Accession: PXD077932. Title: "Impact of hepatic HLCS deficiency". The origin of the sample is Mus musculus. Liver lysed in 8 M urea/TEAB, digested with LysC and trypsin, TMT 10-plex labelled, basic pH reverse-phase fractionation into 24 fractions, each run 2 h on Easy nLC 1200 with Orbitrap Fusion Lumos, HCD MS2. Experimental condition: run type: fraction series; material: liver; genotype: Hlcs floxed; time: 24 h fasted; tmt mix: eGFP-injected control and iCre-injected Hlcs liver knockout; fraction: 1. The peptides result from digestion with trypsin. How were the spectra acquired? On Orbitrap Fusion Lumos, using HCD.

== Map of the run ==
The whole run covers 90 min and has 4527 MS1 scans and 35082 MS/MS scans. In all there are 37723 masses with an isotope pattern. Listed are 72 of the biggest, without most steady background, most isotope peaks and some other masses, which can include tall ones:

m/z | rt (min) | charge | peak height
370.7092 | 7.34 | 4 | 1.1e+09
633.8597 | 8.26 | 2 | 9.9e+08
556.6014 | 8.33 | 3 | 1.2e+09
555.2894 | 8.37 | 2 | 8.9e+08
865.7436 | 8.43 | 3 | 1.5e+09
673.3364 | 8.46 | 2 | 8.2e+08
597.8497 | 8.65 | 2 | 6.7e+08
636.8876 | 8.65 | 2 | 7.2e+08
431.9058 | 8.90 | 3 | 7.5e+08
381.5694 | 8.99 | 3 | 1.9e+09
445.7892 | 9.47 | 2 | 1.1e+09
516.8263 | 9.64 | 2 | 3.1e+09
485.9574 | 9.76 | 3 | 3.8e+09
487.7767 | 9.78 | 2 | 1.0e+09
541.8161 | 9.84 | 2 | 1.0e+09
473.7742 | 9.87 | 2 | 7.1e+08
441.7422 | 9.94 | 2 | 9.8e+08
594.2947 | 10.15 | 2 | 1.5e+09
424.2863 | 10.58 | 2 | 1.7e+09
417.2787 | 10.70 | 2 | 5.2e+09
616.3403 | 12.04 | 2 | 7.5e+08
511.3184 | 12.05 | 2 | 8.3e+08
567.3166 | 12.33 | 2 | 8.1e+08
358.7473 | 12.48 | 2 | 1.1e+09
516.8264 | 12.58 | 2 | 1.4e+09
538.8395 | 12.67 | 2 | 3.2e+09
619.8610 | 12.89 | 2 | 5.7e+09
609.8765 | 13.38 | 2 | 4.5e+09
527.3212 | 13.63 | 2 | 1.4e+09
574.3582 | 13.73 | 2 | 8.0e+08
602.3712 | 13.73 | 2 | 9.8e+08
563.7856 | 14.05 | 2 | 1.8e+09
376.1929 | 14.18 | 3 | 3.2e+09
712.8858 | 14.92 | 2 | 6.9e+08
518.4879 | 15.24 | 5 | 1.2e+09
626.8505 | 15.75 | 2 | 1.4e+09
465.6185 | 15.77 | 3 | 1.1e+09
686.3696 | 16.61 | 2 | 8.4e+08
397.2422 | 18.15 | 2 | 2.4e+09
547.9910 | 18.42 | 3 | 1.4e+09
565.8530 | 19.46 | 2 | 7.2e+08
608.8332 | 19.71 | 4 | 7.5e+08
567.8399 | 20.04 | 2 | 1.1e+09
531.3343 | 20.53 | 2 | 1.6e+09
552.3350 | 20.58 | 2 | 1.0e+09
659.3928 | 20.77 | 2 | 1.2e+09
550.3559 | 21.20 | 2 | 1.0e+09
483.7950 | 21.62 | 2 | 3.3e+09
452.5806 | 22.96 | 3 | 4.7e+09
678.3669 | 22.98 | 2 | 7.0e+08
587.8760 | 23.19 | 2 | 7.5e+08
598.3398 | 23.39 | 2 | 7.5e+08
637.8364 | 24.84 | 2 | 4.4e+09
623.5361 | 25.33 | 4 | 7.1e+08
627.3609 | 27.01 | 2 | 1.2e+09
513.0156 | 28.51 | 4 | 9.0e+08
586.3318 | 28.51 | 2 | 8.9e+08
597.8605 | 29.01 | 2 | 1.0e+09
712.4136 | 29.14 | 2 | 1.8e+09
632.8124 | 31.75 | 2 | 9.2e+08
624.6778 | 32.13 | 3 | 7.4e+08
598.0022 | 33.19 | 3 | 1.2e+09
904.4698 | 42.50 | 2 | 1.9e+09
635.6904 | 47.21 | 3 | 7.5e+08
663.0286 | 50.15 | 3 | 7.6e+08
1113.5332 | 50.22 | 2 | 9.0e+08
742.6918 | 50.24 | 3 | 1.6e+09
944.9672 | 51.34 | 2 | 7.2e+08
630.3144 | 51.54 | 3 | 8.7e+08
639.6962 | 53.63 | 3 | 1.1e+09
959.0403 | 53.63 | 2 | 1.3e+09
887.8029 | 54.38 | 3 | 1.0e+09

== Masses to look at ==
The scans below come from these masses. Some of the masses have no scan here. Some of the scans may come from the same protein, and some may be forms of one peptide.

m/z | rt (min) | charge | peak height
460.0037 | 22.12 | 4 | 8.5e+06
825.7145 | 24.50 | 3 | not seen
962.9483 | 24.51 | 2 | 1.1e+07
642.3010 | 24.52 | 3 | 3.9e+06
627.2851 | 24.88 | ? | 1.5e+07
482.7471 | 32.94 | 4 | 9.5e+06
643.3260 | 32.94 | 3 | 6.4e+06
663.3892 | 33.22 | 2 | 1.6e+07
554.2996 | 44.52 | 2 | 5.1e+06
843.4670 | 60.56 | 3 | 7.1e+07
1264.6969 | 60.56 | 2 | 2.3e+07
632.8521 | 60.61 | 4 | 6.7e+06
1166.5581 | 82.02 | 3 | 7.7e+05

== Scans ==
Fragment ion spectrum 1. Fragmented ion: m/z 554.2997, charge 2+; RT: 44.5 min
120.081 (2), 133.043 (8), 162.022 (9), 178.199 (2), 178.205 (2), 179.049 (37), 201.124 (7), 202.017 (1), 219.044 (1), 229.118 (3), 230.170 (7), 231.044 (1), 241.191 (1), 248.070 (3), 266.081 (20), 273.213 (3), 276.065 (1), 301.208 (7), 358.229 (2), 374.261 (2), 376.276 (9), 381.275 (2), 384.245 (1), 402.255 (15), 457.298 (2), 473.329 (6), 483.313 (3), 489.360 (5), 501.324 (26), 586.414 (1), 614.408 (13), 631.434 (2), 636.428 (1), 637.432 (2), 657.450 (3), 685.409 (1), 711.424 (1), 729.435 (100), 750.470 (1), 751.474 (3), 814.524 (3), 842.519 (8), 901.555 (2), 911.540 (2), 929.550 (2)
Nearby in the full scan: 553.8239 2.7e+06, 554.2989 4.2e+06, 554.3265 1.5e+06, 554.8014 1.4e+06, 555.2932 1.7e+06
Best match: (+229.16)-ATVLDLSC(+57.02) (secure, 99%)
What each peak is: 133.043: imm. C(cam); 179.049: y1; 201.124: int TV; 229.118: int LD; 230.170: whole tag; 248.070: y2-H2O; 266.081: y2; 273.213: a1; 301.208: b1; 374.261: a2; 384.245: b2-H2O; 402.255: b2; 473.329: a3; 483.313: b3-H2O; 501.324: b3; 586.414: a4; 614.408: b4; 711.424: b5-H2O; 729.435: b5; 814.524: a6; 842.519: b6; 901.555: a7; 911.540: b7-H2O; 929.550: b7

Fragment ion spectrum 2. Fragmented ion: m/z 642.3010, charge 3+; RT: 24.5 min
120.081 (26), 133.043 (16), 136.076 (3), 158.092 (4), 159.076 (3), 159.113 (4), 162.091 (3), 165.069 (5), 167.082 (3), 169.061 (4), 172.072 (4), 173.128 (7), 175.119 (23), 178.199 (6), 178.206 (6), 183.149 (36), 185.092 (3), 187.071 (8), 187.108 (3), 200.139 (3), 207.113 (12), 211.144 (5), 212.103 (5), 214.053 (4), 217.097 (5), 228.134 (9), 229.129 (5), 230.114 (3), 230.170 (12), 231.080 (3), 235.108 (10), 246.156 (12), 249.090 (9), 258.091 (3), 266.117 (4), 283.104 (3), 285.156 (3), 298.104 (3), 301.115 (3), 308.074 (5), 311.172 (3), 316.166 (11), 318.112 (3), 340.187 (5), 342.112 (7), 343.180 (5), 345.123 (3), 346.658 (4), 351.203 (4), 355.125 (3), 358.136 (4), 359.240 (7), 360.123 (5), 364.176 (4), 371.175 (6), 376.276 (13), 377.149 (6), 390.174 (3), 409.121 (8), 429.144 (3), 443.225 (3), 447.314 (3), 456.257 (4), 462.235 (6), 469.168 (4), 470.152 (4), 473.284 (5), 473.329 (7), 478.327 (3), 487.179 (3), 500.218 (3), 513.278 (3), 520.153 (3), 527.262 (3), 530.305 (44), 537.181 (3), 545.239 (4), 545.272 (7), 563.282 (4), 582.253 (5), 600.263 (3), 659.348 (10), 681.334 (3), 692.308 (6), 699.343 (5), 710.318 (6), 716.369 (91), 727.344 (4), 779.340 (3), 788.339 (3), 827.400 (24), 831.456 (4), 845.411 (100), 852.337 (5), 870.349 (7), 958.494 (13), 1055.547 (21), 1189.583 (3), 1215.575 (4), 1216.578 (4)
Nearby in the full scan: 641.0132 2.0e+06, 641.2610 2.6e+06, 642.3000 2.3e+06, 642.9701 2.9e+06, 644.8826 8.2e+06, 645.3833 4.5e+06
Best match: FSVQTM(+15.99)C(+57.02)PIEGEGNIAR (secure, 99%)
What each peak is: 120.081: imm. F; 133.043: imm. C(cam); 158.092: y1-NH3; 159.076: int EG-CO; 159.113: int SV-CO; 169.061: int EG-H2O; 172.072: int GN; 175.119: y1; 183.149: int PI-CO; 187.071: int EG; 187.108: int SV; 200.139: int VQ-CO; 207.113: a2; 211.144: int PI; 212.103: int QT-H2O; 217.097: b2-H2O; 228.134: int VQ; 229.129: y2-NH3; 230.114: int QT; 231.080: int TM(+15.99)-H2O; 235.108: b2; 246.156: y2; 249.090: int TM(+15.99); 258.091: int C(+57.02)P; 283.104: int EGN-H2O; 285.156: int GNI; 301.115: int EGN; 308.074: int M(+15.99)C(+57.02); 316.166: b3-H2O; 340.187: int PIE; 358.136: int GEGN; 359.240: y3; 371.175: int C(+57.02)PI; 377.149: int QTM(+15.99); 409.121: int TM(+15.99)C(+57.02); 456.257: y4-NH3; 462.235: b4; 473.284: y4; 500.218: int C(+57.02)PIE; 513.278: y5-NH3; 530.305: y5; 537.181: int QTM(+15.99)C(+57.02); 545.272: b5-H2O; 563.282: b5; 659.348: y6; 692.308: b6-H2O; 699.343: y7-NH3; 710.318: b6; 716.369: y7; 827.400: y8-H2O; 845.411: y8; 852.337: b7-H2O; 870.349: b7; 958.494: y9; 1055.547: y10; 1215.575: y11; 1216.578: y11 13C

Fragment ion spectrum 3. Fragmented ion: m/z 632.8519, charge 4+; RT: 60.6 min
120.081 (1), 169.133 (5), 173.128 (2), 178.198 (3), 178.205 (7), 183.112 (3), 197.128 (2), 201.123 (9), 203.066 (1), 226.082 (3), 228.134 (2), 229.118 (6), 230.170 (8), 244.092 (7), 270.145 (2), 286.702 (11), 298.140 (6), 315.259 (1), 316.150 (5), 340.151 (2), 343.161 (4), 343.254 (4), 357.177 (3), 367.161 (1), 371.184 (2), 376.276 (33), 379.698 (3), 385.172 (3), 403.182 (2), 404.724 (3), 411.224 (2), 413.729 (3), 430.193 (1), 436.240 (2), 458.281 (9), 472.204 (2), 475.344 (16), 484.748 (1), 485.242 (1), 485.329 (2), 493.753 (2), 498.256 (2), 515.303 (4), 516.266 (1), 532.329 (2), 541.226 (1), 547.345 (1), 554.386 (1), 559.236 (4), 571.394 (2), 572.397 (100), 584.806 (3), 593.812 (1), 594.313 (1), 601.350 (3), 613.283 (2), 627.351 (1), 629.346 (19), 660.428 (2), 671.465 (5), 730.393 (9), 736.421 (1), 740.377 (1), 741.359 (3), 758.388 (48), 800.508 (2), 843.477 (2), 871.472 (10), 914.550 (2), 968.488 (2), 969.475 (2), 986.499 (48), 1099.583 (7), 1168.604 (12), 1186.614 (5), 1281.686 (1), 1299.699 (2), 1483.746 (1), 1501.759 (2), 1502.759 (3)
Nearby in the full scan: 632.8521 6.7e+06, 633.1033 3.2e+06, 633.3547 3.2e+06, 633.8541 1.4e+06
Best match: (+229.16)-LDGNELDLSLSDLNEVPVK(+229.16) (secure, 99%)
What each peak is: 169.133: int VP-CO; 173.128: int LS-CO; 183.112: int LS-H2O; 197.128: int VP; 201.123: int LS; 203.066: int SD; 226.082: int NE-H2O; 228.134: int LN; 229.118: int LD; 230.170: whole tag; 244.092: int NE; 286.702: y3(2+); 298.140: int DLS-H2O; 315.259: a1; 316.150: int DLS; 343.161: int DLN; 343.254: b1; 357.177: int NEL; 376.276: y1; 403.182: int SLSD; 430.193: int SDLN; 458.281: b2; 472.204: int NELD; 475.344: y2; 515.303: b3; 554.386: y3-H2O; 572.397: y3; 601.350: a4; 629.346: b4; 671.465: y4; 730.393: a5; 740.377: b5-H2O; 741.359: b5-NH3; 758.388: b5; 800.508: y5; 843.477: a6; 871.472: b6; 914.550: y6; 968.488: b7-H2O; 969.475: b7-NH3; 986.499: b7; 1099.583: b8; 1168.604: b9-H2O; 1186.614: b9; 1281.686: b10-H2O; 1299.699: b10; 1483.746: b12-H2O; 1501.759: b12; 1502.759: b12 13C

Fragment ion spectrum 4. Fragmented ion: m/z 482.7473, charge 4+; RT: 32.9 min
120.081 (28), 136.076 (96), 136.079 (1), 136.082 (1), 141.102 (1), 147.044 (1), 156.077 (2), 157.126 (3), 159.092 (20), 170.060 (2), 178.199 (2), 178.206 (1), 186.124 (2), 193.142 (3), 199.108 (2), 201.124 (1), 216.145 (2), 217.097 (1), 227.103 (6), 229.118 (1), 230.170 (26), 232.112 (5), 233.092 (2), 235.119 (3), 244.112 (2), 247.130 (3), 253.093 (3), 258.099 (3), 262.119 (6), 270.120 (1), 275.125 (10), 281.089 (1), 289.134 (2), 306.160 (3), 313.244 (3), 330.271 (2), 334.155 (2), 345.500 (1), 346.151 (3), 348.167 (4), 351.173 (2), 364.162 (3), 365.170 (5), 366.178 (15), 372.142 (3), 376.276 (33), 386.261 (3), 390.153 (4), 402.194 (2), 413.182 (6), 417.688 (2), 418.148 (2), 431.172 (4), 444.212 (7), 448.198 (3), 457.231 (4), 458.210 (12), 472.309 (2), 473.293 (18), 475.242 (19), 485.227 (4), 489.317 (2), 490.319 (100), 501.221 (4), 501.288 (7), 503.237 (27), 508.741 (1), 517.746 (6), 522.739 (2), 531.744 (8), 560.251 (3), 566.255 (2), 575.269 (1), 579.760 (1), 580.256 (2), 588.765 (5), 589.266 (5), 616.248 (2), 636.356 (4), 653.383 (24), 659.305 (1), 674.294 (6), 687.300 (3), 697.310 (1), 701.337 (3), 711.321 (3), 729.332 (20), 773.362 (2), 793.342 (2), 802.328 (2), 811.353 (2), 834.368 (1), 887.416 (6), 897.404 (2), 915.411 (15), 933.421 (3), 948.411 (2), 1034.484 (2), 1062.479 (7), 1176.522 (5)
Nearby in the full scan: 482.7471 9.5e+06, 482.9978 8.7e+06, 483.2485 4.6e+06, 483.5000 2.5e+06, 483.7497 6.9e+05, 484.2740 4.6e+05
Best match: LDHHPEWFNVYNK(+229.16) (secure, 99%)
What each peak is: 120.081: imm. F; 136.076: imm. Y; 159.092: imm. W; 199.108: int PE-CO; 201.124: a2; 227.103: int PE; 229.118: b2; 230.170: whole tag; 235.119: int HP; 247.130: int HH-CO; 253.093: int DH; 262.119: int FN; 275.125: int HH; 306.160: int WF-CO; 334.155: int WF; 346.151: int HPE-H2O; 348.167: b3-H2O; 364.162: int HPE; 365.170: b6(2+); 366.178: b3; 376.276: y1; 390.153: int DHH; 413.182: int PEW; 448.198: int WFN; 458.210: b7(2+); 472.309: y2-H2O; 473.293: y2-NH3; 475.242: a4; 485.227: b4-H2O; 490.319: y2; 501.221: int HHPE; 503.237: b4; 522.739: b8-H2O(2+); 531.744: b8(2+); 560.251: int PEWF; 579.760: b9-H2O(2+); 580.256: b9-NH3(2+); 588.765: b9(2+); 589.266: b9(2+) 13C; 636.356: y3-NH3; 653.383: y3; 674.294: int PEWFN; 701.337: a6; 711.321: b6-H2O; 729.332: b6; 773.362: int PEWFNV; 887.416: a7; 897.404: b7-H2O; 915.411: b7; 1034.484: a8; 1062.479: b8; 1176.522: b9

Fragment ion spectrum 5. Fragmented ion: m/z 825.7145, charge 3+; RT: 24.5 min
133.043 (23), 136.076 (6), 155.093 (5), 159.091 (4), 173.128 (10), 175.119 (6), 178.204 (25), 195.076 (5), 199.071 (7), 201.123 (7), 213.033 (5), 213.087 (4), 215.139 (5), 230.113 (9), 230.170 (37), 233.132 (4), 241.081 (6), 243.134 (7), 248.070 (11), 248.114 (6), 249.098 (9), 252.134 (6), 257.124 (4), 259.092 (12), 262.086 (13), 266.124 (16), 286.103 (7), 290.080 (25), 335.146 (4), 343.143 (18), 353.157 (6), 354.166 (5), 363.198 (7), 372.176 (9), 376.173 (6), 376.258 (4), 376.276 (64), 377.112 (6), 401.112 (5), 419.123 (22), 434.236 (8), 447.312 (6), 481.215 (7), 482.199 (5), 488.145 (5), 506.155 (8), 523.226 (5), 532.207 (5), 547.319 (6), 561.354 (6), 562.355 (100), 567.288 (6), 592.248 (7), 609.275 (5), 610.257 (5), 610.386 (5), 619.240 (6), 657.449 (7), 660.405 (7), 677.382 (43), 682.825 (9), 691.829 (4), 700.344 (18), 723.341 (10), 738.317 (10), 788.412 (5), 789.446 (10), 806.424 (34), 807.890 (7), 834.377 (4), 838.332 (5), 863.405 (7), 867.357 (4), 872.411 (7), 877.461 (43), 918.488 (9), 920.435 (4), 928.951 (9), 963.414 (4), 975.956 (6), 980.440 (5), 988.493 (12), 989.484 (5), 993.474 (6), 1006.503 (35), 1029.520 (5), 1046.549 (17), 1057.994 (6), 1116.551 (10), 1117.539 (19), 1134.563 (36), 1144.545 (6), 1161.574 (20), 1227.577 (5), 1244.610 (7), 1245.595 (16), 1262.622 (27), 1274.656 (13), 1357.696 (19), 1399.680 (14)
Best match: LSC(+57.02)EELESQHQQEAEDWK(+229.16) (secure, 99%)
What each peak is: 133.043: imm. C(cam); 159.091: imm. W; 173.128: a2; 201.123: b2; 215.139: int EL-CO; 230.170: whole tag; 241.081: int EE-H2O; 243.134: int EL; 248.070: int SC(+57.02); 257.124: int QQ; 259.092: int EE; 262.086: int C(+57.02)E-CO; 266.124: int QH; 290.080: int C(+57.02)E; 335.146: int SQH-H2O; 343.143: b3-H2O; 353.157: int SQH; 354.166: int EEL-H2O; 372.176: int EEL; 376.276: y1; 377.112: int SC(+57.02)E; 401.112: int C(+57.02)EE-H2O; 419.123: int C(+57.02)EE; 481.215: int SQHQ; 482.199: int ESQH; 506.155: int SC(+57.02)EE; 523.226: int HQQE; 532.207: int C(+57.02)EEL; 562.355: y2; 619.240: b5; 677.382: y3; 691.829: y9-NH3(2+); 700.344: y9(2+); 788.412: y4-H2O; 806.424: y4; 807.890: y11(2+); 863.405: y12-H2O(2+); 872.411: y12(2+); 877.461: y5; 920.435: y13-NH3(2+); 928.951: y13(2+); 988.493: y6-H2O; 989.484: y6-NH3; 993.474: y14(2+); 1006.503: y6; 1057.994: y15(2+); 1116.551: y7-H2O; 1117.539: y7-NH3; 1134.563: y7; 1244.610: y8-H2O; 1245.595: y8-NH3; 1262.622: y8; 1399.680: y9

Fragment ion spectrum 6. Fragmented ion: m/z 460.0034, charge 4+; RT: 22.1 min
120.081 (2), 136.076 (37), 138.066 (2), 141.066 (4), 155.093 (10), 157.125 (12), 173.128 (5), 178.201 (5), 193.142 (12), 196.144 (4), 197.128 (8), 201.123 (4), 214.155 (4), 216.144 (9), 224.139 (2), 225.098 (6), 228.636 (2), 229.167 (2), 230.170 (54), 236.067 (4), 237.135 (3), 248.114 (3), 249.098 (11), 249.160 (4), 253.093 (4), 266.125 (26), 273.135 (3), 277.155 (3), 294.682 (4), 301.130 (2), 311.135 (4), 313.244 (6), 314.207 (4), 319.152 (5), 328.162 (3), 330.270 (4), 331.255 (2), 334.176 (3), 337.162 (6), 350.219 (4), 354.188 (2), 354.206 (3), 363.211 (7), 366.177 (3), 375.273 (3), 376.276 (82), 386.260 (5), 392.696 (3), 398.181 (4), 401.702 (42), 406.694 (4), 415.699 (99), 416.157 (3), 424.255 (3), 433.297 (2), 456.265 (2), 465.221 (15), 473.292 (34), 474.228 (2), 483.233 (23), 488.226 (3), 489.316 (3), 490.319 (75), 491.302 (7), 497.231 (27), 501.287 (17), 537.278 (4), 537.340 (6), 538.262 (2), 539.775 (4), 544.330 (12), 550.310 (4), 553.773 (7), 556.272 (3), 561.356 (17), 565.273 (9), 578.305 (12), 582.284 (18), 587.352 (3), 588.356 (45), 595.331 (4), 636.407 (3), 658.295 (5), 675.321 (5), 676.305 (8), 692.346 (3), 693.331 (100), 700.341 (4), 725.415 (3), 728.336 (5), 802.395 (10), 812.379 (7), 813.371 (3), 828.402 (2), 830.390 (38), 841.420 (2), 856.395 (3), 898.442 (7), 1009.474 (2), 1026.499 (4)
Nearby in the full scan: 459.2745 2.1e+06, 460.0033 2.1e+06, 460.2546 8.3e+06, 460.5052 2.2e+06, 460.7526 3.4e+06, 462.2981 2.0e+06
Best match: HQAQIDHYLGLANK(+229.16) (secure, 99%)
What each peak is: 136.076: imm. Y; 225.098: int DH-CO; 230.170: whole tag; 248.114: b2-H2O; 249.098: b2-NH3; 249.160: int YL-CO; 253.093: int DH; 266.125: b2; 273.135: int HY-CO; 277.155: int YL; 301.130: int HY; 319.152: b3-H2O; 328.162: int QAQ; 334.176: int YLG; 337.162: b3; 366.177: int IDH; 376.276: y1; 406.694: b7-H2O(2+); 415.699: b7(2+); 416.157: int DHY; 465.221: b4; 473.292: y2-NH3; 488.226: b8-H2O(2+); 490.319: y2; 497.231: b8(2+); 544.330: y3-NH3; 550.310: a5; 553.773: b9(2+); 561.356: y3; 578.305: b5; 582.284: b10(2+); 675.321: b6-H2O; 676.305: b6-NH3; 693.331: b6; 802.395: a7; 812.379: b7-H2O; 813.371: b7-NH3; 830.390: b7

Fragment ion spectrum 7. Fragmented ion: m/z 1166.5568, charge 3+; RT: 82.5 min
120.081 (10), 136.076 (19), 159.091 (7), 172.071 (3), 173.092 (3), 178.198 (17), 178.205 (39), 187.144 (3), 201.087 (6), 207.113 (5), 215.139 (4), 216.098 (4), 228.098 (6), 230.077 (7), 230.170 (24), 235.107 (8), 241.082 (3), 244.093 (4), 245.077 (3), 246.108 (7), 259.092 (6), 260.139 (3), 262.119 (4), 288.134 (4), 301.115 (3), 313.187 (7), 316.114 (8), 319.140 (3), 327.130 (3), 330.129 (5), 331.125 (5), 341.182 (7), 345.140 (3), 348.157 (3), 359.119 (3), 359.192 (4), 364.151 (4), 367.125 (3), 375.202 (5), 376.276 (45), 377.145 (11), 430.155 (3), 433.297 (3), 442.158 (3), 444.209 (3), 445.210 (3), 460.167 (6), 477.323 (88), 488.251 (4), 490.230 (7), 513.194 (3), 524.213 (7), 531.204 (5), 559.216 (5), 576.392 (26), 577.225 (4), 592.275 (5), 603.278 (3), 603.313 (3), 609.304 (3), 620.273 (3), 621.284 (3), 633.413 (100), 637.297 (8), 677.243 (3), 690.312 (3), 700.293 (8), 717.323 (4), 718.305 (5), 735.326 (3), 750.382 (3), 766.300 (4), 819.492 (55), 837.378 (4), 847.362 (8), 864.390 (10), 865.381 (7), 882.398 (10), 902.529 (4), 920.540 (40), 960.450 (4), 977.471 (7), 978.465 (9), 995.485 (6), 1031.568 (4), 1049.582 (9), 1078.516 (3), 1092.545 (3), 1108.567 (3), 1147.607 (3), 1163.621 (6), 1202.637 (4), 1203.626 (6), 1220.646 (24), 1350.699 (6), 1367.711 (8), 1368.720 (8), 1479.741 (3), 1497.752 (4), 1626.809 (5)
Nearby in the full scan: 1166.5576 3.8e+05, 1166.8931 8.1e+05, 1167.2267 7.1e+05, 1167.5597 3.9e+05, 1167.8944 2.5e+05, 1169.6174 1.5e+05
Best match: no peptide assigned

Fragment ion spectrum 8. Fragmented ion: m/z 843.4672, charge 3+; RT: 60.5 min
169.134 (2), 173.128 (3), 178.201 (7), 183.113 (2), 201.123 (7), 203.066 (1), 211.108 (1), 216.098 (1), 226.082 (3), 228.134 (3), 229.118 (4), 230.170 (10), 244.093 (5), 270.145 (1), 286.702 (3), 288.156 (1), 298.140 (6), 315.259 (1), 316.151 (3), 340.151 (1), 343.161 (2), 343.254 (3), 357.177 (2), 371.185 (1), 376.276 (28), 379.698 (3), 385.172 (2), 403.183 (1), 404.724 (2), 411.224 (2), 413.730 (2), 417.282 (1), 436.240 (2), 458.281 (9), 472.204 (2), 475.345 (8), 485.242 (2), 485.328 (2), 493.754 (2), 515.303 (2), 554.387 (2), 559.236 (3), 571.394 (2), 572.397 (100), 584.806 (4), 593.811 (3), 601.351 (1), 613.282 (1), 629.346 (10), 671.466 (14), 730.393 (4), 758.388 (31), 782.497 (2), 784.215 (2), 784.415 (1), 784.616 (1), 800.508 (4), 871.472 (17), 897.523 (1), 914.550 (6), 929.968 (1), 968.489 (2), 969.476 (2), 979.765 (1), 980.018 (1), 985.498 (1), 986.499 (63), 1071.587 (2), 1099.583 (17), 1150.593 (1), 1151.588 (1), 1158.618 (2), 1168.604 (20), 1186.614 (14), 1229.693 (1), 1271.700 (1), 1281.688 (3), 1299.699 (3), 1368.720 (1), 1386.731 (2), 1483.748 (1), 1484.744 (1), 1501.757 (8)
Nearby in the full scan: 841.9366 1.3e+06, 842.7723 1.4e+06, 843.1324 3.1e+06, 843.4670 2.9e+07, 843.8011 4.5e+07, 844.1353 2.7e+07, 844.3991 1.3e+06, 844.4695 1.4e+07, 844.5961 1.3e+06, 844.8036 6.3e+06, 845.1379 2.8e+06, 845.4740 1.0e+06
The same neutral mass as scan 3, in a different charge state and at about the same time. Recurring here: that scan's b12, y1, y2, y3, y3(2+), y4, y5 and y6.
Best match: (+229.16)-LDGNELDLSLSDLNEVPVK(+229.16) (secure, 99%)
What each peak is: 173.128: int LS-CO; 183.113: int LS-H2O; 201.123: int LS; 203.066: int SD; 216.098: int NE-CO; 226.082: int NE-H2O; 228.134: int LN; 229.118: int LD; 230.170: whole tag; 244.093: int NE; 270.145: int SLS-H2O; 286.702: y3(2+); 288.156: int SLS; 298.140: int DLS-H2O; 315.259: a1; 316.151: int DLS; 343.161: int DLN; 343.254: b1; 357.177: int NEL; 376.276: y1; 403.183: int SLSD; 458.281: b2; 472.204: int NELD; 475.345: y2; 515.303: b3; 554.387: y3-H2O; 572.397: y3; 601.351: a4; 629.346: b4; 671.466: y4; 730.393: a5; 758.388: b5; 782.497: y5-H2O; 800.508: y5; 871.472: b6; 897.523: y6-NH3; 914.550: y6; 968.489: b7-H2O; 969.476: b7-NH3; 986.499: b7; 1071.587: a8; 1099.583: b8; 1158.618: a9; 1168.604: b9-H2O; 1186.614: b9; 1229.693: y9; 1271.700: a10; 1281.688: b10-H2O; 1299.699: b10; 1368.720: b11-H2O; 1386.731: b11; 1483.748: b12-H2O; 1484.744: b12-NH3; 1501.757: b12

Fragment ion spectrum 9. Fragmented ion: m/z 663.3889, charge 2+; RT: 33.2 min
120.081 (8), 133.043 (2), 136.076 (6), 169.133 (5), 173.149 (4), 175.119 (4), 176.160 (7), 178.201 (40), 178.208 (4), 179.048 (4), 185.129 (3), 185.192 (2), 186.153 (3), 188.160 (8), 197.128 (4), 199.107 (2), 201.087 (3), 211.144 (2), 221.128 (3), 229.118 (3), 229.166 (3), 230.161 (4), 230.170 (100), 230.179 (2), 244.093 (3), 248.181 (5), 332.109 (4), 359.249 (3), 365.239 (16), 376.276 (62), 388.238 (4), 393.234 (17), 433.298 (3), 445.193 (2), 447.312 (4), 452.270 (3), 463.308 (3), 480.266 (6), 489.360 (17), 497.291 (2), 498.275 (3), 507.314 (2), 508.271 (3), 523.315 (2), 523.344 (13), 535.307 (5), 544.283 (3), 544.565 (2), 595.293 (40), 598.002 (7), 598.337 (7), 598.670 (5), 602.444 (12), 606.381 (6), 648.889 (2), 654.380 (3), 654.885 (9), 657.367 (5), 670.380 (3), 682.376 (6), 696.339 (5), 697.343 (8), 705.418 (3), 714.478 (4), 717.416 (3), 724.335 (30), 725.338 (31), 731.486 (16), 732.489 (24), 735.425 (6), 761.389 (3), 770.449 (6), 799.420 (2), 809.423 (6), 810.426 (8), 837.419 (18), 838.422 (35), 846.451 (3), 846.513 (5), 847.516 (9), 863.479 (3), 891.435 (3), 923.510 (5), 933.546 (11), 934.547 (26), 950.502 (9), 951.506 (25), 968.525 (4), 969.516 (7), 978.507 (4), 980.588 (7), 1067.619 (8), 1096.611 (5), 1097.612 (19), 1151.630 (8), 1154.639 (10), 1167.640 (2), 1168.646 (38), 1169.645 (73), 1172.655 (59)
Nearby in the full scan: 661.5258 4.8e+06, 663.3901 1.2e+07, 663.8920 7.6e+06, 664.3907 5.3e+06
Best match: (+229.16)-YSDELLK(+229.16) (secure, 99%)
What each peak is: 136.076: imm. Y; 230.170: whole tag; 332.109: int SDE; 359.249: y1-NH3; 365.239: a1; 376.276: y1; 393.234: b1; 445.193: int SDEL; 452.270: a2; 480.266: b2; 489.360: y2; 595.293: b3; 602.444: y3; 654.380: parent-H2O(2+); 696.339: a4; 724.335: b4; 731.486: y4; 809.423: a5; 837.419: b5; 846.513: y5; 933.546: y6; 950.502: b6

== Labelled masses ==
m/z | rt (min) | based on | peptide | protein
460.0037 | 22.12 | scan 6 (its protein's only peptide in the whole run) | HQAQIDHYLGLANK(+229.16) | Rtn4 (rests on one peptide)
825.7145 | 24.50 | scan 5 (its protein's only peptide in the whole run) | LSC(+57.02)EELESQHQQEAEDWK(+229.16) | Gcc1 (rests on one peptide)
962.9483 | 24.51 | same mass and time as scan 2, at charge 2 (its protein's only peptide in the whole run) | FSVQTM(+15.99)C(+57.02)PIEGEGNIAR | Aimp2 (rests on one peptide)
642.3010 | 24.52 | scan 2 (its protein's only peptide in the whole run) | FSVQTM(+15.99)C(+57.02)PIEGEGNIAR | Aimp2 (rests on one peptide)
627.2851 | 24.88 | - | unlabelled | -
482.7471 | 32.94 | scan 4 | LDHHPEWFNVYNK(+229.16) | Pcbd1
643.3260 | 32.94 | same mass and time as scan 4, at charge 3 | LDHHPEWFNVYNK(+229.16) | Pcbd1
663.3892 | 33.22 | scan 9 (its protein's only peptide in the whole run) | (+229.16)-YSDELLK(+229.16) | QNG1 (rests on one peptide)
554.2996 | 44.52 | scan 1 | (+229.16)-ATVLDLSC(+57.02) | Lrrc59
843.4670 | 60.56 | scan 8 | (+229.16)-LDGNELDLSLSDLNEVPVK(+229.16) | Lrrc59
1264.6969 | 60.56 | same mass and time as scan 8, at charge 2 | (+229.16)-LDGNELDLSLSDLNEVPVK(+229.16) | Lrrc59
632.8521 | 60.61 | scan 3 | (+229.16)-LDGNELDLSLSDLNEVPVK(+229.16) | Lrrc59
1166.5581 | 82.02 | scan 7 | unlabelled | -

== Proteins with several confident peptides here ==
- Scans 1, 3 and 8: 2 peptides of Leucine-rich repeat-containing protein 59 (Lrrc59, Q922Q8). These scans cover residues 15-33 and 41-48 of its 307 residues.